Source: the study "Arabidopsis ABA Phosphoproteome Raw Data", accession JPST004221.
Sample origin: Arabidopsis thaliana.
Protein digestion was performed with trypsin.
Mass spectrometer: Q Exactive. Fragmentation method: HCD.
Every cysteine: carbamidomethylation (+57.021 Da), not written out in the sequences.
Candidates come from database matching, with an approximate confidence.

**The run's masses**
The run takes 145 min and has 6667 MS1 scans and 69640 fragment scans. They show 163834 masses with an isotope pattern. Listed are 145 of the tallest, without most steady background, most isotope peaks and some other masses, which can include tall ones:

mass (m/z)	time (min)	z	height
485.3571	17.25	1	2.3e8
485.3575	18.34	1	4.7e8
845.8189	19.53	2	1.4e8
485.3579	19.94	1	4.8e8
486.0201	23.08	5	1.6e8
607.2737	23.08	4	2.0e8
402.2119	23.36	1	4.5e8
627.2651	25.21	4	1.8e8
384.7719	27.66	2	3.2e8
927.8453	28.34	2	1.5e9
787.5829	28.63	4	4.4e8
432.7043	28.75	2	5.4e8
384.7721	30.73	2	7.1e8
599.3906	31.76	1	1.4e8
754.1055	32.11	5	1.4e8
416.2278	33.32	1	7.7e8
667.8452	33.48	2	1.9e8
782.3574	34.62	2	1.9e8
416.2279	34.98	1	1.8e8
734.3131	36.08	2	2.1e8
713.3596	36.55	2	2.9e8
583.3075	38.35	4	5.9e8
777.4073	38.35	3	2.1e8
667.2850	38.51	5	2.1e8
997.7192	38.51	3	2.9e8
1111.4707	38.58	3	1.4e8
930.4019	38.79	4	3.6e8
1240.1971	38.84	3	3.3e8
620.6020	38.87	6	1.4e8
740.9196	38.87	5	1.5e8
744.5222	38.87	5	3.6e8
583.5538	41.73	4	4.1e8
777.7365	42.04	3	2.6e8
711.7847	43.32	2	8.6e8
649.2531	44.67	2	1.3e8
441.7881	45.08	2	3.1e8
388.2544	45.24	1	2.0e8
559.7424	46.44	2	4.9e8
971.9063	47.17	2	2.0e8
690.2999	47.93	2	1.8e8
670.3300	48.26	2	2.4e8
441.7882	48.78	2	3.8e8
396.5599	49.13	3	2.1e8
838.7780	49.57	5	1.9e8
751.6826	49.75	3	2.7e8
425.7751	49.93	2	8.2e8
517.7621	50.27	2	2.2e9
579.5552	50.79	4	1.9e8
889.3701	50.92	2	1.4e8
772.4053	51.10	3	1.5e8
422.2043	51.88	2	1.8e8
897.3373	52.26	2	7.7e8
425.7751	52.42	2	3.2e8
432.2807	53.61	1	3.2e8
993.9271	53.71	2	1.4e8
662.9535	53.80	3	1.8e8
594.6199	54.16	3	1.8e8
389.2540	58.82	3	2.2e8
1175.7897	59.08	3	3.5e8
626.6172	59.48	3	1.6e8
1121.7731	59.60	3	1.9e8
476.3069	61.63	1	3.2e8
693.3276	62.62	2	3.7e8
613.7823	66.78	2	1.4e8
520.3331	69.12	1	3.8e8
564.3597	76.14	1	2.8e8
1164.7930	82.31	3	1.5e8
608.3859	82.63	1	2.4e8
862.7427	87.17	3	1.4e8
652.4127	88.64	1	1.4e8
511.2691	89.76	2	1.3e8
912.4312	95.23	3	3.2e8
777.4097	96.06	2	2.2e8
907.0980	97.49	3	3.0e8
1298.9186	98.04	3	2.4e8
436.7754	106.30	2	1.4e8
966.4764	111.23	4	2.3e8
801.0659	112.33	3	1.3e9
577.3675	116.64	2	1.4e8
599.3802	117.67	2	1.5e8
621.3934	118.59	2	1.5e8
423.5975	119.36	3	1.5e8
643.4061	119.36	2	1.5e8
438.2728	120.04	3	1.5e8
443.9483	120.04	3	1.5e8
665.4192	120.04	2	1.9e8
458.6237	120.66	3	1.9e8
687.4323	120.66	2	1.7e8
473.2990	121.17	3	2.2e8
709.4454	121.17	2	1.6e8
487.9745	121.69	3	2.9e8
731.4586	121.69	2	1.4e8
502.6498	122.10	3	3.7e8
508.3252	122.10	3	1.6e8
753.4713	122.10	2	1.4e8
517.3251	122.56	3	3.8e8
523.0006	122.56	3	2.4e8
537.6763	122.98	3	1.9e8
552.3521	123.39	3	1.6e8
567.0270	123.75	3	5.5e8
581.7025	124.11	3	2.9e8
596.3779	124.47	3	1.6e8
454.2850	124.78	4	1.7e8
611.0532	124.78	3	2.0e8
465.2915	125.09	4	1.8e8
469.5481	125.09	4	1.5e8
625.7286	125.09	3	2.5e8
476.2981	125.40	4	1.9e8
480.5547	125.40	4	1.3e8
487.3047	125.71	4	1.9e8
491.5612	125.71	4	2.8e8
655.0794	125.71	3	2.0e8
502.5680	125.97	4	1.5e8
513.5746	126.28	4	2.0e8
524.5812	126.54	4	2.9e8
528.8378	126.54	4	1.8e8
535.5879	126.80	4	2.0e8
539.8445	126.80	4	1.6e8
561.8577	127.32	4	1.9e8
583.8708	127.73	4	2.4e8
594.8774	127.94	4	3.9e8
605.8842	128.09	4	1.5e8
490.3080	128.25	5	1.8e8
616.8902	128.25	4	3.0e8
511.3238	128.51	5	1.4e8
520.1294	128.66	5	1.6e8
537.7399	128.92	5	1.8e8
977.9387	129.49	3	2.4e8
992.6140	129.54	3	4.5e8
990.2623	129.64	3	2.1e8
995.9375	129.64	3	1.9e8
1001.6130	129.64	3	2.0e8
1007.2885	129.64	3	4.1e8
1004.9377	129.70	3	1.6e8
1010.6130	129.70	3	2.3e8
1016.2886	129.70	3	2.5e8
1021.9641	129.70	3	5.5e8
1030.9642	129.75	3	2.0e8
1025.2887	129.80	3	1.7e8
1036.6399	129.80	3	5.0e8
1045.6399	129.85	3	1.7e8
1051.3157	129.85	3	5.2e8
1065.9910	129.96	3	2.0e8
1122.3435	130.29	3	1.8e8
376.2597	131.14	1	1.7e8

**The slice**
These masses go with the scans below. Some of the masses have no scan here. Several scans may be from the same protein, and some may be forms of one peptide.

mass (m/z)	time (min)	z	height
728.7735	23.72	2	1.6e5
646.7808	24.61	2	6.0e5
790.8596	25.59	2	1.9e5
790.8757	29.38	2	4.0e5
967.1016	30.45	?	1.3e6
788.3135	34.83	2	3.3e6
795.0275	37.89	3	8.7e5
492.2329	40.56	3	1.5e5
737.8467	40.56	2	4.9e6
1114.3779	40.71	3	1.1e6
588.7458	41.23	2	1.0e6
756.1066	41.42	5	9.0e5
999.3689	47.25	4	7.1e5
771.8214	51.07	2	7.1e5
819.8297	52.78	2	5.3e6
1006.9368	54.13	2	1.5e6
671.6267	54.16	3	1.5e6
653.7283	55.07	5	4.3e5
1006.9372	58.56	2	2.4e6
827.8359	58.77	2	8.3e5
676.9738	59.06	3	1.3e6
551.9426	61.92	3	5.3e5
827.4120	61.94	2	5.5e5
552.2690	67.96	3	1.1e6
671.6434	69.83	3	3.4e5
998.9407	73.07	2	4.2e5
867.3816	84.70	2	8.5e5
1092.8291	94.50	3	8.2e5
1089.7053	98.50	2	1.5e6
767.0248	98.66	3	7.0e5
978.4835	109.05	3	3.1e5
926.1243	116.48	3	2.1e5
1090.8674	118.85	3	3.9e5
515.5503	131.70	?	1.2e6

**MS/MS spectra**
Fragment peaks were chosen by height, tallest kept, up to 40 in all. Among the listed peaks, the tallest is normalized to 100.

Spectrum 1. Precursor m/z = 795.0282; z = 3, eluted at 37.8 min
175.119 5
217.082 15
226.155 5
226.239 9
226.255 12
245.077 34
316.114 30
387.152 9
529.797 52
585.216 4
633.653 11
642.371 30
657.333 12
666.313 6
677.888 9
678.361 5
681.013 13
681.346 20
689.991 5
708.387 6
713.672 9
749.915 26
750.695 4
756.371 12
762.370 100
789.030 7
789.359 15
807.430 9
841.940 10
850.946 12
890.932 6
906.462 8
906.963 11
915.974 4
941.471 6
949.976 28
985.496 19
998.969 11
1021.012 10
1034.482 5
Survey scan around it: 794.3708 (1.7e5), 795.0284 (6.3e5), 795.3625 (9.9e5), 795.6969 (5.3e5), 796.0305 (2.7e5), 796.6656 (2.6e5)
Peak identities: 175.119 is y(1) | 529.797 is y(9)++ | 642.371 is y(11)++ | 677.888 is y(12)++ | 749.915 is y(14)++ | 807.430 is y(15)++ | 890.932 is y(16)++ | 998.969 is y(18)++ | 1034.482 is y(19)++ | 689.991 is y(19)+++ | 713.672 is y(20)+++ | 245.077 is b(2) | 316.114 is b(3) | 387.152 is b(4) | 841.940 is y(16)-H3PO4++ | 906.462 is y(17)-H3PO4++ | 949.976 is y(18)-H3PO4++ | 985.496 is y(19)-H3PO4++ | 1021.012 is y(20)-H3PO4++ | 585.216 is b(6)-H2O | 217.082 is a(2) | 762.370 is precursor-H3PO4+++ | 789.030 is precursor-H2O+++ | 789.359 is precursor-NH3+++ | 226.155 is int PK | 906.963 is y(17)-H3PO4++ isotope
Proposed sequence: DEAASES(+79.97)DGSAPKPPRPPQPNR 98%
Source protein: Cystic fibrosis transmembrane conductance regulator (At1g31940, A0A178W8X8)

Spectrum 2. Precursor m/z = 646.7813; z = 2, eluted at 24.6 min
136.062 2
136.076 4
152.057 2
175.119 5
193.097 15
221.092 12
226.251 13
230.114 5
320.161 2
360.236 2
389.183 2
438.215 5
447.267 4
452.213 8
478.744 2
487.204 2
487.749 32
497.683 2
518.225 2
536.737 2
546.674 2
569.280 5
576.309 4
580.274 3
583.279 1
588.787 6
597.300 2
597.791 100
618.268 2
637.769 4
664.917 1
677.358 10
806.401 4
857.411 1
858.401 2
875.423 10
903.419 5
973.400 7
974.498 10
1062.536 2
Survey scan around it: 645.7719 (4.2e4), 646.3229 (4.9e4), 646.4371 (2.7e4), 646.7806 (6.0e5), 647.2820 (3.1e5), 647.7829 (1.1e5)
Peak identities: 175.119 is y(1) | 360.236 is y(3) | 447.267 is y(4) | 576.309 is y(5) | 677.358 is y(6) | 806.401 is y(7) | 973.400 is y(8) | 487.204 is y(8)++ | 536.737 is y(9)++ | 618.268 is y(10)++ | 221.092 is b(2) | 320.161 is b(3) | 875.423 is y(8)-H3PO4 | 438.215 is y(8)-H3PO4++ | 974.498 is y(9)-H3PO4 | 487.749 is y(9)-H3PO4++ | 569.280 is y(10)-H3PO4++ | 389.183 is b(4)-H3PO4 | 518.225 is b(5)-H3PO4 | 193.097 is a(2) | 597.791 is precursor-H3PO4++ | 637.769 is precursor-H2O++ | 136.076 is imm Y
Proposed sequence: GYVS(+79.97)ETESGKR 99%
Source protein: Protochlorophyllide reductase B, chloroplastic (PORB, P21218)

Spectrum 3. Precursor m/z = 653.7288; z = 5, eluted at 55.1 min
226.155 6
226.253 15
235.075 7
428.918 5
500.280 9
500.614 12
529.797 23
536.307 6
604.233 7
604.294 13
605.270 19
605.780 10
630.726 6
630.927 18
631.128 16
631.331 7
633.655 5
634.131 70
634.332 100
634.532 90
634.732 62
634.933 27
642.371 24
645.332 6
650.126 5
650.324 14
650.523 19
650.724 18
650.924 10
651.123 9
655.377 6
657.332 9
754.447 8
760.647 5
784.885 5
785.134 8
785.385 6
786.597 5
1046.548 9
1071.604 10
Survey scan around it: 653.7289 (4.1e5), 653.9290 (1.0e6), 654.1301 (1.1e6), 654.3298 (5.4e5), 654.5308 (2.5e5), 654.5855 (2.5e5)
Peak identities: 529.797 is y(9)++ | 642.371 is y(11)++ | 500.280 is y(14)+++ | 655.377 is b(6) | 754.447 is b(7) | 634.131 is precursor-H3PO4^5 | 650.126 is precursor-H2O^5 | 650.324 is precursor-NH3^5 | 500.614 is y(14)+++ isotope | 634.332 is precursor-H3PO4^5 isotope | 634.532 is precursor-H3PO4^5 2nd isotope | 634.732 is precursor-H3PO4^5 3rd isotope | 650.523 is precursor-NH3^5 isotope | 650.724 is precursor-NH3^5 2nd isotope | 650.924 is precursor-NH3^5 3rd isotope
Proposed sequence: KGDLQIVKDEAASES(+79.97)DGSAPKPPRPPQPNR 20% / KGDLQIVKDEAAS(+79.97)ESDGSAPKPPRPPQPNR 20% / KGDLQIVKDEAASESDGS(+79.97)APKPPRPPQPNR 15%
Localization is not certain.
Source protein: Cystic fibrosis transmembrane conductance regulator (At1g31940, A0A178W8X8), if the peptide is right

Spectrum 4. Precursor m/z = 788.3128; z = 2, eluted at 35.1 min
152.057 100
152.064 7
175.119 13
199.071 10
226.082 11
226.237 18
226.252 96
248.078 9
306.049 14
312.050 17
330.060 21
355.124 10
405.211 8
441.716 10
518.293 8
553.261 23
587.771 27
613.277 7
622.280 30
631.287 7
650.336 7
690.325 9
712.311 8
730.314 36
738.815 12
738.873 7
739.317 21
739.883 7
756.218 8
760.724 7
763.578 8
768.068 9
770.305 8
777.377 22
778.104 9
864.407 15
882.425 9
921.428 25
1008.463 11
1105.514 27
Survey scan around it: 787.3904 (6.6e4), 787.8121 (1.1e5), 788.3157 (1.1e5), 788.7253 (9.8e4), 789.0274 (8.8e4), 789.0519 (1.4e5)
Peak identities: 175.119 is y(1) | 405.211 is y(3) | 518.293 is y(4) | 777.377 is y(7) | 864.407 is y(8) | 921.428 is y(9) | 1008.463 is y(10) | 1105.514 is y(11) | 553.261 is y(11)++ | 587.771 is y(12)-H3PO4++ | 631.287 is y(13)-H3PO4++ | 199.071 is b(2)-H2O
Proposed sequence: (+42.01)-SSSS(+79.97)PSGSGSDLTER 95%
Source protein: Prefoldin subunit 3 (PFD3, P57741)

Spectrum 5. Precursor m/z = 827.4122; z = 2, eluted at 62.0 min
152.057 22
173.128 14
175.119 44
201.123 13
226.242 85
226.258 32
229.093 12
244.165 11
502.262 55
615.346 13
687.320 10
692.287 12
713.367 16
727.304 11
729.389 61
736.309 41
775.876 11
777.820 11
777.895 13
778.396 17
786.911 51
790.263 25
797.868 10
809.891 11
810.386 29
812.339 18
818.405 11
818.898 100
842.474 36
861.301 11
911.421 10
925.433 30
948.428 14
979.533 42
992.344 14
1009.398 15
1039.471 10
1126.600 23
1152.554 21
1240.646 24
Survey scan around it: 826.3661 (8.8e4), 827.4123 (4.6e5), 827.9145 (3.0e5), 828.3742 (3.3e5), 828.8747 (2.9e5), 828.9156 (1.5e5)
Peak identities: 175.119 is y(1) | 502.262 is y(4) | 615.346 is y(5) | 729.389 is y(6) | 842.474 is y(7) | 979.533 is y(8) | 1126.600 is y(9) | 1240.646 is y(10) | 713.367 is y(12)++ | 229.093 is b(2) | 812.339 is b(7) | 925.433 is b(8) | 1039.471 is b(9) | 1152.554 is b(10) | 818.405 is precursor-H2O++ | 818.898 is precursor-NH3++
Proposed sequence: NNGQNFHINLPTER 99%
Source protein: Alpha-glucan water dikinase 1, chloroplastic (GWD1, Q9SAC6)

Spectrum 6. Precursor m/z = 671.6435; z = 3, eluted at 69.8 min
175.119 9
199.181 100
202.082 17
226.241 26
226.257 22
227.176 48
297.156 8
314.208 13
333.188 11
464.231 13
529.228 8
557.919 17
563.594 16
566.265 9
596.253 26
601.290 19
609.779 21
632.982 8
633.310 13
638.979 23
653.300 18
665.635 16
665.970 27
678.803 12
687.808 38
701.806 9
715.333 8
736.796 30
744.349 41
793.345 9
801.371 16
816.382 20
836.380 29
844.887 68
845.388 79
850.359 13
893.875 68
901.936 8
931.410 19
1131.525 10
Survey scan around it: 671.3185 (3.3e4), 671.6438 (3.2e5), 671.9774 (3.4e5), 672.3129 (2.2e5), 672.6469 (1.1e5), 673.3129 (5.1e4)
Peak identities: 175.119 is y(1) | 333.188 is y(3) | 464.231 is y(4) | 601.290 is y(5) | 715.333 is y(6) | 816.382 is y(7) | 931.410 is y(8) | 1131.525 is y(10) | 566.265 is y(10)++ | 609.779 is y(11)++ | 653.300 is y(12)++ | 736.796 is y(13)++ | 793.345 is y(14)++ | 850.359 is y(15)++ | 893.875 is y(16)++ | 596.253 is y(16)+++ | 227.176 is b(2) | 314.208 is b(3) | 687.808 is y(13)-H3PO4++ | 744.349 is y(14)-H3PO4++ | 801.371 is y(15)-H3PO4++ | 844.887 is y(16)-H3PO4++ | 199.181 is a(2) | 638.979 is precursor-H3PO4+++ | 665.635 is precursor-H2O+++ | 665.970 is precursor-NH3+++ | 202.082 is int SN | 845.388 is y(16)-H3PO4++ isotope
Proposed sequence: LLSNLS(+79.97)SSSLDTNHMASR 95%
Source protein: Uncharacterized protein At5g60170 (At5g60170, Q0WQI8)

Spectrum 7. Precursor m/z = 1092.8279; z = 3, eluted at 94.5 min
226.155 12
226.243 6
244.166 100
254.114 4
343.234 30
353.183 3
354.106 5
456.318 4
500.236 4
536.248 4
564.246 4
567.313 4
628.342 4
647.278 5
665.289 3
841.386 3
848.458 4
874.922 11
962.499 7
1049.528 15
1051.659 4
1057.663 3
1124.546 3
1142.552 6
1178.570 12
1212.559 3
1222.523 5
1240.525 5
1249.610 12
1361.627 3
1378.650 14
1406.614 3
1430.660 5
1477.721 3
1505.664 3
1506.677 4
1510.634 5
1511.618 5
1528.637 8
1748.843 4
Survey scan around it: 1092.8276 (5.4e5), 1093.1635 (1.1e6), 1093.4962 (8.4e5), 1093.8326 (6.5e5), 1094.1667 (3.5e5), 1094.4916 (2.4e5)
Peak identities: 244.166 is y(2) | 343.234 is y(3) | 456.318 is y(4) | 848.458 is y(7) | 962.499 is y(8) | 1049.528 is y(9) | 1178.570 is y(10) | 1249.610 is y(11) | 1378.650 is y(12) | 1477.721 is y(13) | 1748.843 is y(16) | 874.922 is y(16)++ | 354.106 is b(3) | 564.246 is b(5) | 665.289 is b(6) | 1240.525 is b(11) | 1528.637 is b(14) | 226.155 is y(2)-H2O | 1361.627 is y(12)-NH3 | 353.183 is b(4)-H3PO4 | 567.313 is b(6)-H3PO4 | 647.278 is b(6)-H2O | 841.386 is b(8)-H3PO4 | 1142.552 is b(11)-H3PO4 | 1222.523 is b(11)-H2O | 1430.660 is b(14)-H3PO4 | 1510.634 is b(14)-H2O | 1511.618 is b(14)-NH3 | 536.248 is a(5) | 500.236 is int PSSVE
Proposed sequence: SVS(+79.97)PLTNCSTLSSNPSSVEAESNNDYIVPK 80% / S(+79.97)VSPLTNCSTLSSNPSSVEAESNNDYIVPK 20%
Localization is not certain.
Source protein: VIN3-like protein 2 (VIL2, Q9SUM4)

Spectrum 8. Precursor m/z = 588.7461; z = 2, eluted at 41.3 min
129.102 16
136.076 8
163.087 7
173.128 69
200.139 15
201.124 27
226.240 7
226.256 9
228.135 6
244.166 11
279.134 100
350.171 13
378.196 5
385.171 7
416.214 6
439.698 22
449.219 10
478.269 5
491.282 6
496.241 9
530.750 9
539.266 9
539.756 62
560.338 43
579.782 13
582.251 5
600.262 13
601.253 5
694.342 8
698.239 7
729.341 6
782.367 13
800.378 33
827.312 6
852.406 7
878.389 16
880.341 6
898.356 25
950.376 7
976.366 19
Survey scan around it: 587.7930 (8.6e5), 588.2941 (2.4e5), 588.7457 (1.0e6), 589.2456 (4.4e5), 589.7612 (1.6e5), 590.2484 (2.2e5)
Peak identities: 279.134 is y(2) | 350.171 is y(3) | 478.269 is y(4) | 694.342 is y(6) | 976.366 is y(8) | 201.124 is b(2) | 827.312 is b(7) | 898.356 is b(8) | 878.389 is y(8)-H3PO4 | 439.698 is y(8)-H3PO4++ | 496.241 is y(9)-H3PO4++ | 385.171 is b(4)-H3PO4 | 601.253 is b(6)-H3PO4 | 729.341 is b(7)-H3PO4 | 800.378 is b(8)-H3PO4 | 880.341 is b(8)-H2O | 449.219 is b(9)-H3PO4++ | 173.128 is a(2) | 539.756 is precursor-H3PO4++ | 200.139 is int KA | 416.214 is int SEKA | 136.076 is imm Y
Proposed sequence: SLS(+79.97)DSEKAPY 95%
Source protein: High mobility group B protein 2 (HMGB2, O49596) (or a close relative)

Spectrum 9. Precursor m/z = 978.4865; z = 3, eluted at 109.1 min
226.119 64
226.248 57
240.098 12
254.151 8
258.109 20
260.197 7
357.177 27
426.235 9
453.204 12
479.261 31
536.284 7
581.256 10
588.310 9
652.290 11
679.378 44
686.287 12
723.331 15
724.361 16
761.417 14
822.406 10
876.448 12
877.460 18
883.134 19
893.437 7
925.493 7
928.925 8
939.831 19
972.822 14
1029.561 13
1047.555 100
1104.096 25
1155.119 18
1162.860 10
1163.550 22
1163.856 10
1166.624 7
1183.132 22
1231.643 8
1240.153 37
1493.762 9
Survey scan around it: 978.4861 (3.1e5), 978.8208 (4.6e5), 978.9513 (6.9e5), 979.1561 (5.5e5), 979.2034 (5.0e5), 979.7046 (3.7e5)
Peak identities: 260.197 is y(2) | 1029.561 is y(10) | 1166.624 is y(11) | 1493.762 is y(15) | 925.493 is y(19)++ | 1047.555 is y(21)++ | 1104.096 is y(22)++ | 1183.132 is y(24)++ | 1240.153 is y(25)++ | 1231.643 is y(25)-NH3++ | 258.109 is b(3)-H3PO4 | 357.177 is b(4)-H3PO4 | 254.151 is int GPV
Proposed sequence: S(+79.97)TSVNGTLPFSAVVANAAHGPVSSNDILK 50% / ST(+79.97)SVNGTLPFSAVVANAAHGPVSSNDILK 25% / STS(+79.97)VNGTLPFSAVVANAAHGPVSSNDILK 15%
Localization is not certain.
Source protein: Uncharacterized protein At5g60170 (At5g60170, Q0WQI8)

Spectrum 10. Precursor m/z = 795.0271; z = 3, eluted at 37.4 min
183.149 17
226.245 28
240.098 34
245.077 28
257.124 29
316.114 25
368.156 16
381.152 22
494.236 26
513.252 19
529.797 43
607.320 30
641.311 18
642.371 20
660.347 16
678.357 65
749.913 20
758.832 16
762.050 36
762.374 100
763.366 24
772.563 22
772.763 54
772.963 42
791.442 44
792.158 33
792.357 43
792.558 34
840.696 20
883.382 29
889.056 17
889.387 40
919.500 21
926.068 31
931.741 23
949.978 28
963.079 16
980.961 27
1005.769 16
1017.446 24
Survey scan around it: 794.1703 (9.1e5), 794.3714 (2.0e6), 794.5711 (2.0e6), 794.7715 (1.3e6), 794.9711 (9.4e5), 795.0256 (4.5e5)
Peak identities: 529.797 is y(9)++ | 642.371 is y(11)++ | 749.913 is y(14)++ | 245.077 is b(2) | 316.114 is b(3) | 949.978 is y(18)-H3PO4++ | 762.374 is precursor-H3PO4+++
Proposed sequence: DEAAS(+79.97)ESDGSAPKPPRPPQPNR 45% / DEAASES(+79.97)DGSAPKPPRPPQPNR 40%
Localization is not certain.
Source protein: Cystic fibrosis transmembrane conductance regulator (At1g31940, A0A178W8X8)

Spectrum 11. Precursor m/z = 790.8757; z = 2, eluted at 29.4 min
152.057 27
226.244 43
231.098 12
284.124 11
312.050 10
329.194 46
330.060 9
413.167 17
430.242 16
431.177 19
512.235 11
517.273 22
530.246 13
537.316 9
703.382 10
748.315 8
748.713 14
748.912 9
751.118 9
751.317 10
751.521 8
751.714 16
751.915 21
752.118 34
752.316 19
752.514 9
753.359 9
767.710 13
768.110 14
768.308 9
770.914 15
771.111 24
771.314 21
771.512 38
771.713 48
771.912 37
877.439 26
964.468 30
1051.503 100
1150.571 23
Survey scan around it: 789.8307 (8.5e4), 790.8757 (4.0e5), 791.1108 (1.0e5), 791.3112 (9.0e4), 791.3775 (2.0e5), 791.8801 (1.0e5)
Peak identities: 1150.571 is y(11) | 431.177 is b(4) | 284.124 is b(3)-H2O | 413.167 is b(4)-H2O
Proposed sequence: EATEEGLISSSQMAK 60%
Source protein: MA3 DOMAIN-CONTAINING TRANSLATION REGULATORY FACTOR 4 (MRF4, Q9STL9), if the peptide is right

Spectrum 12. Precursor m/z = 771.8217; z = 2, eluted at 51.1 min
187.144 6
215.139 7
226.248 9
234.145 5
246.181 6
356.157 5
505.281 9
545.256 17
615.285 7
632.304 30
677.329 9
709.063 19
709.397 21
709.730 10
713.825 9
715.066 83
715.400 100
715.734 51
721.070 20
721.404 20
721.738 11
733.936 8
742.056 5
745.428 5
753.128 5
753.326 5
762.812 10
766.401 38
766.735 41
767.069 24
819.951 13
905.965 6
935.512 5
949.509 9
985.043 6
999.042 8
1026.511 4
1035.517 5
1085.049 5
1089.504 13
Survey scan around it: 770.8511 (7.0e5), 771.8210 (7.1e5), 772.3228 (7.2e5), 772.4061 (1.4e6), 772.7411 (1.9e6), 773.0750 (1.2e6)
Peak identities: 234.145 is y(2) | 632.304 is y(5) | 1089.504 is y(9) | 545.256 is y(9)++ | 615.285 is y(5)-NH3 | 356.157 is b(4)-H3PO4 | 762.812 is precursor-H2O++
Proposed sequence: QSS(+79.97)APM(+15.99)NVPDWSK 70% / QS(+79.97)SAPM(+15.99)NVPDWSK 20%
Localization is not certain.
Source protein: Uncharacterized protein AT4g04630 (F4H6.15, Q9XEB6)

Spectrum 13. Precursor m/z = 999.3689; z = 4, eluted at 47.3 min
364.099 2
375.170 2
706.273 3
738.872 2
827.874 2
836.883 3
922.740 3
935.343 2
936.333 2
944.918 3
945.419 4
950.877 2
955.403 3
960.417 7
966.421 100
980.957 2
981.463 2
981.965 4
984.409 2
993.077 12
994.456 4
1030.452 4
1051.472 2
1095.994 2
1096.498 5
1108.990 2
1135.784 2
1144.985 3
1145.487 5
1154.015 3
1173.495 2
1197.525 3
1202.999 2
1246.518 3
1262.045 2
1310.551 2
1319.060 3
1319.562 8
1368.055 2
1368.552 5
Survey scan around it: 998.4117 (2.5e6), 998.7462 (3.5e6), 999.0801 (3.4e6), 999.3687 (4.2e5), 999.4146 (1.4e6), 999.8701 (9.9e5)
Peak identities: 364.099 is y(3) | 836.883 is b(15)++ | 944.918 is b(17)++ | 994.456 is b(18)++ | 1051.472 is b(19)++ | 1108.990 is b(20)++ | 1173.495 is b(21)++ | 827.874 is b(15)-H2O++ | 945.419 is b(17)++ isotope
Proposed sequence: LEEGPKEDEESDKSVSEVNDEDDAEDGS(+79.97)EEEEDDD 60%
Source protein: High mobility group B protein 2 (HMGB2, O49596) (or a close relative), if the peptide is right

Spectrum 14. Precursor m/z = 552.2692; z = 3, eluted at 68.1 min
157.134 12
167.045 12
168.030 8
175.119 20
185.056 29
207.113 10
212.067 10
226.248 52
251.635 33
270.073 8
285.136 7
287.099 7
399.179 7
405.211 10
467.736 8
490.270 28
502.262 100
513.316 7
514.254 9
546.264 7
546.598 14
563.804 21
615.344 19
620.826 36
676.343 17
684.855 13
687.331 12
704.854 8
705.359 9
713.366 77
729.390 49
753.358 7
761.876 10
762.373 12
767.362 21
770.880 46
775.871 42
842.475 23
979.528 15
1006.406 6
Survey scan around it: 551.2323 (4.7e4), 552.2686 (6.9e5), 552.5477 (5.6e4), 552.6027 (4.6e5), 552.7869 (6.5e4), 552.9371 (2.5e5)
Against scan 5, this peptide measures about 0.98 Da heavier. Recurring here: scan 5's y(1), y(4), y(5), y(6), y(7), y(8) and y(12)++.
Peak identities: 175.119 is y(1) | 405.211 is y(3) | 502.262 is y(4) | 251.635 is y(4)++ | 615.344 is y(5) | 729.390 is y(6) | 842.475 is y(7) | 979.528 is y(8) | 490.270 is y(8)++ | 563.804 is y(9)++ | 620.826 is y(10)++ | 684.855 is y(11)++ | 713.366 is y(12)++ | 770.880 is y(13)++ | 514.254 is y(13)+++ | 287.099 is b(3) | 676.343 is y(11)-NH3++ | 704.854 is y(12)-NH3++ | 761.876 is y(13)-H2O++ | 762.373 is y(13)-NH3++ | 212.067 is b(2)-H2O | 270.073 is b(3)-NH3 | 546.264 is precursor-H2O+++ | 546.598 is precursor-NH3+++ | 285.136 is int FH | 399.179 is int NFH | 705.359 is y(12)-NH3++ isotope
Proposed sequence: NN(+0.98)GQNFHINLPTER 95%
Source protein: Alpha-glucan water dikinase 1, chloroplastic (GWD1, Q9SAC6)

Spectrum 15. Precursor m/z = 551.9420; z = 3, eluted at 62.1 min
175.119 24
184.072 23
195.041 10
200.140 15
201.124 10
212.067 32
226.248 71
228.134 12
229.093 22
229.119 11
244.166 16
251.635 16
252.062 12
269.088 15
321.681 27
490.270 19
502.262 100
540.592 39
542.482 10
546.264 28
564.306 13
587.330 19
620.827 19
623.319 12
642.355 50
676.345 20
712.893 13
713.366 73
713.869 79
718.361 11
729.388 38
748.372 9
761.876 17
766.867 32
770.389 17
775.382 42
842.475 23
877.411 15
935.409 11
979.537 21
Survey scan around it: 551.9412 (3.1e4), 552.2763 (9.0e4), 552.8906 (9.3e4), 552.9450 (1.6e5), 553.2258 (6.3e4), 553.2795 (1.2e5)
Same neutral mass as scan 5, in a different charge state and at about the same time. The peaks in common include scan 5's b(2), y(1), y(4), y(6), y(7), y(8) and y(12)++.
Peak identities: 175.119 is y(1) | 502.262 is y(4) | 251.635 is y(4)++ | 729.388 is y(6) | 842.475 is y(7) | 979.537 is y(8) | 490.270 is y(8)++ | 620.827 is y(10)++ | 713.366 is y(12)++ | 770.389 is y(13)++ | 229.093 is b(2) | 676.345 is y(11)-NH3++ | 761.876 is y(13)-NH3++ | 212.067 is b(2)-NH3 | 269.088 is b(3)-NH3 | 546.264 is precursor-NH3+++ | 200.140 is int IN-CO | 228.134 is int IN | 713.869 is y(12)++ isotope
Proposed sequence: NNGQNFHINLPTER 99%
Source protein: Alpha-glucan water dikinase 1, chloroplastic (GWD1, Q9SAC6)

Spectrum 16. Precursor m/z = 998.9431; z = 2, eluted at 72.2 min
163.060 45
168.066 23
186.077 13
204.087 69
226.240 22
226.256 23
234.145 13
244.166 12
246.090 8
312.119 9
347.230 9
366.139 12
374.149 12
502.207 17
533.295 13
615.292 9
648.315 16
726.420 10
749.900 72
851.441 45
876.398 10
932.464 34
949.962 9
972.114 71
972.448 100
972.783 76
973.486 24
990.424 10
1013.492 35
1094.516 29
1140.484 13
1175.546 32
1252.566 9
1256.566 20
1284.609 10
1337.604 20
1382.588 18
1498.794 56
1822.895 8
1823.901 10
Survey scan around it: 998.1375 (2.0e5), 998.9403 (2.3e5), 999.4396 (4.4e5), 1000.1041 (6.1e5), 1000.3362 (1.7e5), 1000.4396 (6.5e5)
Peak identities: 234.145 is y(2) | 347.230 is y(3) | 533.295 is y(5) | 648.315 is y(6) | 973.486 is y(9) | 1140.484 is y(10) | 1382.588 is y(12) | 876.398 is y(15)++ | 246.090 is b(2) | 374.149 is b(3) | 502.207 is b(4) | 615.292 is b(5) | 1284.609 is y(12)-H3PO4 | 990.424 is precursor-NH3++
Proposed sequence: NMQQLNQS(+79.97)PDIDGELSK 99%
Source protein: EMB2765 (AXX17_At2g35650, A0A178VV92)

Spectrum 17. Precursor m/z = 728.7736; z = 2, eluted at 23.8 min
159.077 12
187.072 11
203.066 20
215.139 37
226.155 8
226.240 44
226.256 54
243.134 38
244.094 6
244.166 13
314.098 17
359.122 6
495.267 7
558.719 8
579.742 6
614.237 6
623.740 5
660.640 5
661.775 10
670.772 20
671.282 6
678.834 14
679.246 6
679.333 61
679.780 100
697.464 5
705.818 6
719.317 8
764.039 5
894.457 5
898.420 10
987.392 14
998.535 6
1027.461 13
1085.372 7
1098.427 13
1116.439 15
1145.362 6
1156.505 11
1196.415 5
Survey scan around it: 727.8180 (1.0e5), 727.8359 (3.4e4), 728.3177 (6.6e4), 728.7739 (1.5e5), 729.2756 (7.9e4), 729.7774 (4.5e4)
Peak identities: 1085.372 is y(9) | 243.134 is b(2) | 898.420 is b(8) | 1027.461 is b(9) | 1156.505 is b(10) | 203.066 is y(2)-H3PO4 | 987.392 is y(9)-H3PO4 | 1116.439 is y(10)-H3PO4 | 558.719 is y(10)-H3PO4++ | 215.139 is a(2) | 679.780 is precursor-H3PO4++ | 159.077 is int EG-CO | 187.072 is int EG | 226.155 is int PK
Proposed sequence: LEEGPKEDEES(+79.97)D 90%
Source protein: High mobility group B protein 2 (HMGB2, O49596) (or a close relative)

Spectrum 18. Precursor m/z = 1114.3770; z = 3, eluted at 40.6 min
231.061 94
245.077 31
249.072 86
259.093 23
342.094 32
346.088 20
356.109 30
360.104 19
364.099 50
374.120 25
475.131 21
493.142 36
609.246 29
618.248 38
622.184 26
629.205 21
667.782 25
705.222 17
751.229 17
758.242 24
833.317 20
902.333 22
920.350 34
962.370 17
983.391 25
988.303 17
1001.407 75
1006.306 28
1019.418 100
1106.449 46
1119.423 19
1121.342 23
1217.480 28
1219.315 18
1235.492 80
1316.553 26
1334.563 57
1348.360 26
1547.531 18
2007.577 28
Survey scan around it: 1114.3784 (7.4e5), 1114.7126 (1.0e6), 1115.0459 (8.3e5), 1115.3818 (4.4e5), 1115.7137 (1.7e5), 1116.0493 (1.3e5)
Peak identities: 249.072 is y(2) | 364.099 is y(3) | 493.142 is y(4) | 622.184 is y(5) | 751.229 is y(6) | 1219.315 is y(10) | 1348.360 is y(11) | 2007.577 is y(17) | 245.077 is b(2) | 374.120 is b(3) | 705.222 is b(6) | 833.317 is b(7) | 920.350 is b(8) | 1019.418 is b(9) | 1106.449 is b(10) | 1235.492 is b(11) | 618.248 is b(11)++ | 1334.563 is b(12) | 667.782 is b(12)++ | 1119.423 is b(20)++ | 231.061 is y(2)-H2O | 346.088 is y(3)-H2O | 475.131 is y(4)-H2O | 1006.306 is y(9)-H3PO4 | 1121.342 is y(10)-H3PO4 | 356.109 is b(3)-H2O | 902.333 is b(8)-H2O | 1001.407 is b(9)-H2O | 1217.480 is b(11)-H2O | 609.246 is b(11)-H2O++ | 1316.553 is b(12)-H2O | 259.093 is int EE | 342.094 is int DED-H2O | 360.104 is int DED
Proposed sequence: EDEESDKSVSEVNDEDDAEDGS(+79.97)EEEEDDD 99%
Source protein: High mobility group B protein 2 (HMGB2, O49596) (or a close relative)

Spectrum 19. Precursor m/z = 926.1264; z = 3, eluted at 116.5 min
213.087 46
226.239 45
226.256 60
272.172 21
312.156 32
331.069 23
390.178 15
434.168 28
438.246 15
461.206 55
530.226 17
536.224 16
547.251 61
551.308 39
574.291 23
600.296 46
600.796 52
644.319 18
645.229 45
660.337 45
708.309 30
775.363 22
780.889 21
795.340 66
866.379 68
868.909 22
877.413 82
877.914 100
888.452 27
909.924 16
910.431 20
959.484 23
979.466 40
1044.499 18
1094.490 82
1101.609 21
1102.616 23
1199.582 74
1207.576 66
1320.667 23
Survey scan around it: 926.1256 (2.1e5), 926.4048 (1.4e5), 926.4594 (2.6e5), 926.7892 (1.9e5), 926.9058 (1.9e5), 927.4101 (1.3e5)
Peak identities: 272.172 is y(2) | 536.224 is y(4) | 1199.582 is y(11) | 600.296 is y(11)++ | 438.246 is y(4)-H3PO4 | 1101.609 is y(11)-H3PO4 | 551.308 is y(11)-H3PO4++ | 600.796 is y(11)++ isotope | 1102.616 is y(11)-H3PO4 isotope
Proposed sequence: LCSSALESLETIATTPPDVAALPS(+79.97)PR 60%
Source protein: VIN3-like protein 2 (VIL2, Q9SUM4), if the peptide is right

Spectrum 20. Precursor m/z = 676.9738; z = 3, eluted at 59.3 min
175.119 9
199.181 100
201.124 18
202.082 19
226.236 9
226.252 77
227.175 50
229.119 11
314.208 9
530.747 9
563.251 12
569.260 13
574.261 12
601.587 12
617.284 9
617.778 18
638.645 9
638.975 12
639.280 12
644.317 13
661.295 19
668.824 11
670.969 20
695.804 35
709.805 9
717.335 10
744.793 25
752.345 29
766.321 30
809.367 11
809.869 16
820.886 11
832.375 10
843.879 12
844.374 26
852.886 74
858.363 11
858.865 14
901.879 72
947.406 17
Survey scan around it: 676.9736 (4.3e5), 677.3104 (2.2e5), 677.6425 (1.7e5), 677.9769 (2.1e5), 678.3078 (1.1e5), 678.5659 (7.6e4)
Compared with scan 6, the neutral mass is about 15.99 Da heavier. Shared peaks include scan 6's b(2), b(3) and y(1). Moved by the same mass, divided by the ion's charge: scan 6's y(5) to 617.284, y(7) to 832.375, y(8) to 947.406, y(10)++ to 574.261, y(11)++ to 617.778.
Peak identities: 175.119 is y(1) | 617.284 is y(5) | 832.375 is y(7) | 947.406 is y(8) | 530.747 is y(9)++ | 574.261 is y(10)++ | 617.778 is y(11)++ | 661.295 is y(12)++ | 744.793 is y(13)++ | 858.363 is y(15)++ | 901.879 is y(16)++ | 601.587 is y(16)+++ | 639.280 is y(17)+++ | 227.175 is b(2) | 314.208 is b(3) | 695.804 is y(13)-H3PO4++ | 752.345 is y(14)-H3PO4++ | 809.367 is y(15)-H3PO4++ | 852.886 is y(16)-H3PO4++ | 199.181 is a(2) | 644.317 is precursor-H3PO4+++ | 670.969 is precursor-H2O+++ | 201.124 is int LS | 202.082 is int SN | 229.119 is int LD | 809.869 is y(15)-H3PO4++ isotope | 858.865 is y(15)++ isotope
Proposed sequence: LLSNLS(+79.97)SSSLDTNHM(+15.99)ASR 95%
Source protein: Uncharacterized protein At5g60170 (At5g60170, Q0WQI8)

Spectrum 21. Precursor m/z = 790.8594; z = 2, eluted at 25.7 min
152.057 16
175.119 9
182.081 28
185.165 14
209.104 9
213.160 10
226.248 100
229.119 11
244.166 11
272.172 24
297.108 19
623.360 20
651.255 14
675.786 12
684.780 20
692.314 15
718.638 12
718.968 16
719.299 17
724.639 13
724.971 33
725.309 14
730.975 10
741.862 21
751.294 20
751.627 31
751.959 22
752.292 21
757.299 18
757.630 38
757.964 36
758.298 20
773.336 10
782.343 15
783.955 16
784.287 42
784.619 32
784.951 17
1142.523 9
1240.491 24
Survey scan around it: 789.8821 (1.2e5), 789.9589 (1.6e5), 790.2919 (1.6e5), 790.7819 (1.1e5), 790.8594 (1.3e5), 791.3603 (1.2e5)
Peak identities: 175.119 is y(1) | 272.172 is y(2) | 1240.491 is y(11) | 684.780 is y(12)++ | 213.160 is b(2) | 725.309 is y(13)-H2O++ | 185.165 is a(2) | 741.862 is precursor-H3PO4++ | 782.343 is precursor-NH3++
Proposed sequence: IVQGSNNTNVDS(+79.97)PR 80% / IVQGSNNT(+79.97)NVDSPR 5%
Localization is not certain.
Source protein: Protein SUPPRESSOR OF PHYA-105 1 (SPA1, Q9SYX2)

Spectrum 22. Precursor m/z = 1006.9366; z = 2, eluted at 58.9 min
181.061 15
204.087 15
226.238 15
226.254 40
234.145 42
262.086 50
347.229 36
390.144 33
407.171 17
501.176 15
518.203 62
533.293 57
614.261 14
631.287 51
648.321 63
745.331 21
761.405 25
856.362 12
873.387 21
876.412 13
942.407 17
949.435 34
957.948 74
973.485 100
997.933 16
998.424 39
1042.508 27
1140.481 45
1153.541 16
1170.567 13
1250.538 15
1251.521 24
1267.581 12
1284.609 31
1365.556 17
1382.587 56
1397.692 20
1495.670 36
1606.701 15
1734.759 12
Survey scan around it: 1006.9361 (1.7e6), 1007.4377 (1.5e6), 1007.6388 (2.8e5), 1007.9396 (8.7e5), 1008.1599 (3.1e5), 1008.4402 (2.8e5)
Against scan 16, this peptide measures about 15.99 Da heavier. Shared peaks include that scan's y(2), y(3), y(5), y(6), y(9), y(10) and y(12). Moved by the same mass: that scan's b(3) to 390.144, b(4) to 518.203, b(5) to 631.287.
Peak identities: 234.145 is y(2) | 347.229 is y(3) | 533.293 is y(5) | 648.321 is y(6) | 761.405 is y(7) | 973.485 is y(9) | 1140.481 is y(10) | 1382.587 is y(12) | 1495.670 is y(13) | 262.086 is b(2) | 390.144 is b(3) | 518.203 is b(4) | 631.287 is b(5) | 745.331 is b(6) | 873.387 is b(7) | 1365.556 is b(11) | 1042.508 is y(10)-H3PO4 | 1170.567 is y(11)-H3PO4 | 1250.538 is y(11)-H2O | 1251.521 is y(11)-NH3 | 1284.609 is y(12)-H3PO4 | 1397.692 is y(13)-H3PO4 | 1606.701 is y(14)-NH3 | 1734.759 is y(15)-NH3 | 501.176 is b(4)-NH3 | 614.261 is b(5)-NH3 | 856.362 is b(7)-NH3 | 942.407 is b(8)-H3PO4 | 1267.581 is b(11)-H3PO4 | 957.948 is precursor-H3PO4++ | 997.933 is precursor-H2O++ | 998.424 is precursor-NH3++
Proposed sequence: NM(+15.99)QQLNQS(+79.97)PDIDGELSK 99%
Source protein: EMB2765 (AXX17_At2g35650, A0A178VV92)

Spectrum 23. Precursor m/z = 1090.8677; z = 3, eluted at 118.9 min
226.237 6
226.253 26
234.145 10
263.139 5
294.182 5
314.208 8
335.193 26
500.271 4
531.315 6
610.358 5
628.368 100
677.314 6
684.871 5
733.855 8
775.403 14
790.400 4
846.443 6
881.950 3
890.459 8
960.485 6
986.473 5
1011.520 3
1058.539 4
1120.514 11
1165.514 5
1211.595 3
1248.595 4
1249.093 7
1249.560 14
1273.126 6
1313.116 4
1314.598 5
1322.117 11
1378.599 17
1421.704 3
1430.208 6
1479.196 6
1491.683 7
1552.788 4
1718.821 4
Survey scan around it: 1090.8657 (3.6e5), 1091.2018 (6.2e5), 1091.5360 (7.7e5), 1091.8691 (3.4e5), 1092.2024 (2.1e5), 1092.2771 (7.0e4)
Peak identities: 234.145 is y(2) | 335.193 is y(3) | 531.315 is y(5) | 628.368 is y(6) | 775.403 is y(7) | 846.443 is y(8) | 960.485 is y(9) | 1120.514 is y(10) | 1249.560 is y(11) | 1378.599 is y(12) | 1491.683 is y(13) | 1718.821 is y(15) | 1211.595 is y(21)++ | 1479.196 is y(26)++ | 986.473 is y(26)+++ | 314.208 is b(3) | 1552.788 is b(14) | 890.459 is b(16)++ | 1011.520 is b(18)++ | 1248.595 is b(22)++ | 1322.117 is b(23)++ | 610.358 is y(6)-H2O | 1314.598 is y(12)-CH4SO | 1430.208 is y(26)-H3PO4++ | 881.950 is b(16)-NH3++ | 1273.126 is b(23)-H3PO4++ | 1313.116 is b(23)-H2O++ | 294.182 is int PPV | 1249.093 is b(22)++ isotope
Proposed sequence: SILPSLS(+79.97)APEHNLLNLLEECNAM(+15.99)PPVTSK 60% / SILPS(+79.97)LSAPEHNLLNLLEECNAM(+15.99)PPVTSK 40%
Localization is not certain.
Source protein: Cystic fibrosis transmembrane conductance regulator (At1g31940, A0A178W8X8)

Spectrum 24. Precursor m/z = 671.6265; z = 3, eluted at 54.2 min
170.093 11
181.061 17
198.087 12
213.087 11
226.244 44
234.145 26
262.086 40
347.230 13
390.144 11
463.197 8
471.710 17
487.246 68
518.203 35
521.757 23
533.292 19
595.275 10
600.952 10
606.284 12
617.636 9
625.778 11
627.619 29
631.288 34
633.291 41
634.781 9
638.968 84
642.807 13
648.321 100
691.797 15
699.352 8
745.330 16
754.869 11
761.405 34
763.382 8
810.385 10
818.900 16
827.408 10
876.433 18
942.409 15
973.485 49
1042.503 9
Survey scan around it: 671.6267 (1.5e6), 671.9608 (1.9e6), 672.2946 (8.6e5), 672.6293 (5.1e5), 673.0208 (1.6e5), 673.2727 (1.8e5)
Same neutral mass as scan 22, at another charge, but 5 min earlier. Recurring here: that scan's b(5), b(6), y(2), y(3), y(5), y(6), y(7) and y(9).
Peak identities: 234.145 is y(2) | 347.230 is y(3) | 533.292 is y(5) | 648.321 is y(6) | 761.405 is y(7) | 876.433 is y(8) | 973.485 is y(9) | 487.246 is y(9)++ | 634.781 is y(11)++ | 691.797 is y(12)++ | 262.086 is b(2) | 390.144 is b(3) | 518.203 is b(4) | 631.288 is b(5) | 745.330 is b(6) | 1042.503 is y(10)-H3PO4 | 521.757 is y(10)-H3PO4++ | 642.807 is y(12)-H3PO4++ | 699.352 is y(13)-H3PO4++ | 763.382 is y(14)-H3PO4++ | 827.408 is y(15)-H3PO4++ | 198.087 is b(2)-CH4SO | 942.409 is b(8)-H3PO4 | 638.968 is precursor-H3PO4+++ | 213.087 is int PD
Proposed sequence: NM(+15.99)QQLNQS(+79.97)PDIDGELSK 99%
Source protein: EMB2765 (AXX17_At2g35650, A0A178VV92)

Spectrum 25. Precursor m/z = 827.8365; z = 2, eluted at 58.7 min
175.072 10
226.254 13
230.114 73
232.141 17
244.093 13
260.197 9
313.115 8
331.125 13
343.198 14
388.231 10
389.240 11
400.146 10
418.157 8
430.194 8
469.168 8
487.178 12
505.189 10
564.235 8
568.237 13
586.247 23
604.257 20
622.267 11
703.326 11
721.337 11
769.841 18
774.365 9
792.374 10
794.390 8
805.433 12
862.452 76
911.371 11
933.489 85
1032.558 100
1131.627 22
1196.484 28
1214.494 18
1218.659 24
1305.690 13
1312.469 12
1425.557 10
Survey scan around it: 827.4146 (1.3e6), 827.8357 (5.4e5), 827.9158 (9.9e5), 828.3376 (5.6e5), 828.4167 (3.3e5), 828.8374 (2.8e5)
Peak identities: 232.141 is y(2) | 388.231 is y(4) | 911.371 is y(8) | 1312.469 is y(11) | 1425.557 is y(12) | 230.114 is b(2) | 343.198 is b(3) | 564.235 is y(10)-H3PO4++ | 1214.494 is y(11)-H3PO4
Proposed sequence: TQISS(+79.97)FSM(+15.99)CEGVGR 75% / TQIS(+79.97)SFSM(+15.99)CEGVGR 10%
Localization is not certain.
Source protein: Uncharacterized protein AT4g04630 (F4H6.15, Q9XEB6)

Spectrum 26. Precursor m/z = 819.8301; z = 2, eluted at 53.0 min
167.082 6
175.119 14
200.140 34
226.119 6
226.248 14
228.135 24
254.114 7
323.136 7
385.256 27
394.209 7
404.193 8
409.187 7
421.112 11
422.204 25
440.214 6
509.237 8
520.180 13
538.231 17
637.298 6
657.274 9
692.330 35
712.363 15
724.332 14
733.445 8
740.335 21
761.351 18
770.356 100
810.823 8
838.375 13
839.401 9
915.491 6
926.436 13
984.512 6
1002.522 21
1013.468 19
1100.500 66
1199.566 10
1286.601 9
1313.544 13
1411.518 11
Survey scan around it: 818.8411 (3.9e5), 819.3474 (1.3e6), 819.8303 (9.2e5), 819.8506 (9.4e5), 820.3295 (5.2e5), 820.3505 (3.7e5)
Peak identities: 175.119 is y(1) | 409.187 is y(3) | 538.231 is y(4) | 637.298 is y(5) | 724.332 is y(6) | 838.375 is y(7) | 1411.518 is y(12) | 228.135 is b(2) | 1313.544 is y(12)-H3PO4 | 657.274 is y(12)-H3PO4++ | 200.140 is a(2) | 810.823 is precursor-H2O++
Proposed sequence: NLGSDS(+79.97)FNSVEM(+15.99)SR 60% / NLGS(+79.97)DSFNSVEM(+15.99)SR 35%
Localization is not certain.
Source protein: PAN domain-containing protein At5g03700 (At5g03700, Q9LZR8)

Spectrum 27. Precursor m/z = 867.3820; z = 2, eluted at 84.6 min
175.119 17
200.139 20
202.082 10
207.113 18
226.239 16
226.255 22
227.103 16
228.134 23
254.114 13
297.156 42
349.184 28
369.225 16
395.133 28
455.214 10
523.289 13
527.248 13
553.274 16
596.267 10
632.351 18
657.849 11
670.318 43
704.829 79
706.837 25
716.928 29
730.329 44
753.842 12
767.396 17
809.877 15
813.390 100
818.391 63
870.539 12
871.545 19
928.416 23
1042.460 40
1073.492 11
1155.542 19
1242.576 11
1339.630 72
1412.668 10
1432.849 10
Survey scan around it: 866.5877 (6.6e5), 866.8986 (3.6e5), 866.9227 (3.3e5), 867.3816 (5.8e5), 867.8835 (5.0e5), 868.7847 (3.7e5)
Peak identities: 175.119 is y(1) | 349.184 is y(3) | 553.274 is y(5) | 813.390 is y(7) | 928.416 is y(8) | 1042.460 is y(9) | 1155.542 is y(10) | 1242.576 is y(11) | 1339.630 is y(12) | 670.318 is y(12)++ | 228.134 is b(2) | 395.133 is b(3) | 704.829 is y(13)-H3PO4++ | 297.156 is b(3)-H3PO4 | 200.139 is a(2) | 818.391 is precursor-H3PO4++ | 527.248 is int PSLND
Proposed sequence: NLS(+79.97)PSLNDPYGFSSR 99%
Source protein: Uncharacterized protein At5g60170 (At5g60170, Q0WQI8)

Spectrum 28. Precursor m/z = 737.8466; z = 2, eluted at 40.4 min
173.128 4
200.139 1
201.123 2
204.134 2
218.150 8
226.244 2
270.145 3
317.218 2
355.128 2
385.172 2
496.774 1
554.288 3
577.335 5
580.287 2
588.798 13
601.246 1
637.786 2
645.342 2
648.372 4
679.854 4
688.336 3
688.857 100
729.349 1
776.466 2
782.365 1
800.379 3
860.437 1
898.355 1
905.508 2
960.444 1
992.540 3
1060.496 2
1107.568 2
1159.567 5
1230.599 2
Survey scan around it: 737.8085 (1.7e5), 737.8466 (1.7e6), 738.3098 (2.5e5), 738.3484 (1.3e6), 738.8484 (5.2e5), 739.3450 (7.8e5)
Compared with scan 8, this peptide measures about 298.20 Da heavier. Recurring here: that scan's b(2) and b(8). Moved by the same mass: that scan's y(2) to 577.335 (y(5) here), y(3) to 648.372 (y(6) here), y(4) to 776.466 (y(7) here), y(6) to 992.540 (y(9) here).
Peak identities: 218.150 is y(2) | 317.218 is y(3) | 577.335 is y(5) | 648.372 is y(6) | 776.466 is y(7) | 905.508 is y(8) | 992.540 is y(9) | 496.774 is y(9)++ | 1107.568 is y(10) | 554.288 is y(10)++ | 637.786 is y(11)++ | 201.123 is b(2) | 898.355 is b(8) | 200.139 is y(2)-H2O | 588.798 is y(11)-H3PO4++ | 645.342 is y(12)-H3PO4++ | 270.145 is b(3)-H3PO4 | 385.172 is b(4)-H3PO4 | 601.246 is b(6)-H3PO4 | 800.379 is b(8)-H3PO4 | 1060.496 is b(10)-H3PO4 | 1159.567 is b(11)-H3PO4 | 580.287 is b(11)-H3PO4++ | 1230.599 is b(12)-H3PO4 | 173.128 is a(2) | 688.857 is precursor-H3PO4++
Proposed sequence: SLS(+79.97)DSEKAPYVAK 99%
Source protein: High mobility group B protein 2 (HMGB2, O49596) (or a close relative)

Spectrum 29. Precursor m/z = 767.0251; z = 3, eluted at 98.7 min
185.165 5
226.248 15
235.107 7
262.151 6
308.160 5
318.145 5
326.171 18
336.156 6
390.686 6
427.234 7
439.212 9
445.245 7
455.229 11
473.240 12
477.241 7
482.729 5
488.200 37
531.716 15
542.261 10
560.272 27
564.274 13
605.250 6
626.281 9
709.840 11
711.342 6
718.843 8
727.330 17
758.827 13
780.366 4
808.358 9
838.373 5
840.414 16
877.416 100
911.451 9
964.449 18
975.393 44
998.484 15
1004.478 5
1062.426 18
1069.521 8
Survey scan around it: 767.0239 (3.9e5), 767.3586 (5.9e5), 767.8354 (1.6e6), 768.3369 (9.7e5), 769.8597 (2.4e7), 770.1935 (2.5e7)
Peak identities: 626.281 is y(6) | 727.330 is y(7) | 840.414 is y(8) | 911.451 is y(9) | 998.484 is y(10) | 1069.521 is y(11)
Proposed sequence: S(+79.97)KSFTNLTAEAASALTSSSSMK 70% / SKS(+79.97)FTNLTAEAASALTSSSSMK 10% / SKSFTNLT(+79.97)AEAASALTSSSSMK 5%
Localization is not certain.
Source protein: Protein OXIDATIVE STRESS 3 LIKE 1 (O3L1, Q9C593)

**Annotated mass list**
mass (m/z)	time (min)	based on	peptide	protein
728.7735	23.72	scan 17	LEEGPKEDEES(+79.97)D	HMGB2 (or a close relative)
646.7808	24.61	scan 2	GYVS(+79.97)ETESGKR	PORB
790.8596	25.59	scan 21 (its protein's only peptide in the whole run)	IVQGSNNTNVDS(+79.97)PR (site uncertain)	SPA1 (rests on one peptide)
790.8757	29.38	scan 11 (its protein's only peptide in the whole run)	EATEEGLISSSQMAK (uncertain)	MRF4, if the peptide is right (rests on one peptide)
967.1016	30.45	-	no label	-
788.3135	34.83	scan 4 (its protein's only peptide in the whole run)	(+42.01)-SSSS(+79.97)PSGSGSDLTER	PFD3 (rests on one peptide)
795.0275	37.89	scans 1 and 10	DEAASES(+79.97)DGSAPKPPRPPQPNR	Cystic fibrosis transmembrane conductance regulator (A0A178W8X8)
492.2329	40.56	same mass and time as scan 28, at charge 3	SLS(+79.97)DSEKAPYVAK	HMGB2 (or a close relative)
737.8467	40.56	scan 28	SLS(+79.97)DSEKAPYVAK	HMGB2 (or a close relative)
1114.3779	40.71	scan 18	EDEESDKSVSEVNDEDDAEDGS(+79.97)EEEEDDD	HMGB2 (or a close relative)
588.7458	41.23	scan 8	SLS(+79.97)DSEKAPY	HMGB2 (or a close relative)
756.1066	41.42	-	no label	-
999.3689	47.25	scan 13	LEEGPKEDEESDKSVSEVNDEDDAEDGS(+79.97)EEEEDDD (uncertain)	HMGB2 (or a close relative), if the peptide is right
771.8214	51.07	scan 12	QSS(+79.97)APM(+15.99)NVPDWSK (site uncertain)	F4H6.15
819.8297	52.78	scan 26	NLGSDS(+79.97)FNSVEM(+15.99)SR (site uncertain)	At5g03700
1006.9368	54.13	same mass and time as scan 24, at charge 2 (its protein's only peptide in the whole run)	NM(+15.99)QQLNQS(+79.97)PDIDGELSK	EMB2765 (A0A178VV92) (rests on one peptide)
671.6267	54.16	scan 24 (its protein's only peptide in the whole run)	NM(+15.99)QQLNQS(+79.97)PDIDGELSK	EMB2765 (A0A178VV92) (rests on one peptide)
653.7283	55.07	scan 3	KGDLQIVKDEAASES(+79.97)DGSAPKPPRPPQPNR (only a guess)	Cystic fibrosis transmembrane conductance regulator (A0A178W8X8), if the peptide is right
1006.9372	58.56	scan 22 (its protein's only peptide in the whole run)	NM(+15.99)QQLNQS(+79.97)PDIDGELSK	EMB2765 (A0A178VV92) (rests on one peptide)
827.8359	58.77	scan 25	TQISS(+79.97)FSM(+15.99)CEGVGR (site uncertain)	F4H6.15
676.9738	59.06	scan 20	LLSNLS(+79.97)SSSLDTNHM(+15.99)ASR	Uncharacterized protein At5g60170 (Q0WQI8)
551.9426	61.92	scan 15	NNGQNFHINLPTER	GWD1
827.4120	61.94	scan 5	NNGQNFHINLPTER	GWD1
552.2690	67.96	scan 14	NN(+0.98)GQNFHINLPTER	GWD1
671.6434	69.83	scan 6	LLSNLS(+79.97)SSSLDTNHMASR	Uncharacterized protein At5g60170 (Q0WQI8)
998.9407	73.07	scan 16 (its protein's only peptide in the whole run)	NMQQLNQS(+79.97)PDIDGELSK	EMB2765 (A0A178VV92) (rests on one peptide)
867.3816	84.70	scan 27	NLS(+79.97)PSLNDPYGFSSR	Uncharacterized protein At5g60170 (Q0WQI8)
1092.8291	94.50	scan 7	SVS(+79.97)PLTNCSTLSSNPSSVEAESNNDYIVPK (site uncertain)	VIL2
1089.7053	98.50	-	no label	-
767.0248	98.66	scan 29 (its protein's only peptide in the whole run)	S(+79.97)KSFTNLTAEAASALTSSSSMK (site uncertain)	O3L1 (rests on one peptide)
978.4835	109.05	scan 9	S(+79.97)TSVNGTLPFSAVVANAAHGPVSSNDILK (site uncertain)	Uncharacterized protein At5g60170 (Q0WQI8)
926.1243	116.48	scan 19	LCSSALESLETIATTPPDVAALPS(+79.97)PR (uncertain)	VIL2, if the peptide is right
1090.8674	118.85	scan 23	SILPSLS(+79.97)APEHNLLNLLEECNAM(+15.99)PPVTSK (site uncertain)	Cystic fibrosis transmembrane conductance regulator (A0A178W8X8)
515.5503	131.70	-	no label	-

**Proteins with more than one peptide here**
- Scans 1, 10 and 23: 2 peptides of Cystic fibrosis transmembrane conductance regulator (At1g31940, A0A178W8X8). These scans cover residues 106-156 of its 158 residues. Scan 3 may belong here too.
- Scans 6, 9, 20 and 27: 3 peptides of Uncharacterized protein At5g60170 (At5g60170, Q0WQI8). These scans cover residues 369-397, 609-626 and 924-938 of its 1025 residues.
- Scans 8, 17, 18 and 28: 4 peptides of High mobility group B protein 2 (HMGB2, O49596). These scans cover residues 79-91 and 110-144 of its 144 residues. Each could also come from a close relative. Scan 13 may belong here too.
- Scans 12 and 25: 2 peptides of Uncharacterized protein AT4g04630 (F4H6.15, Q9XEB6). These scans cover residues 77-89 and 133-146 of its 202 residues.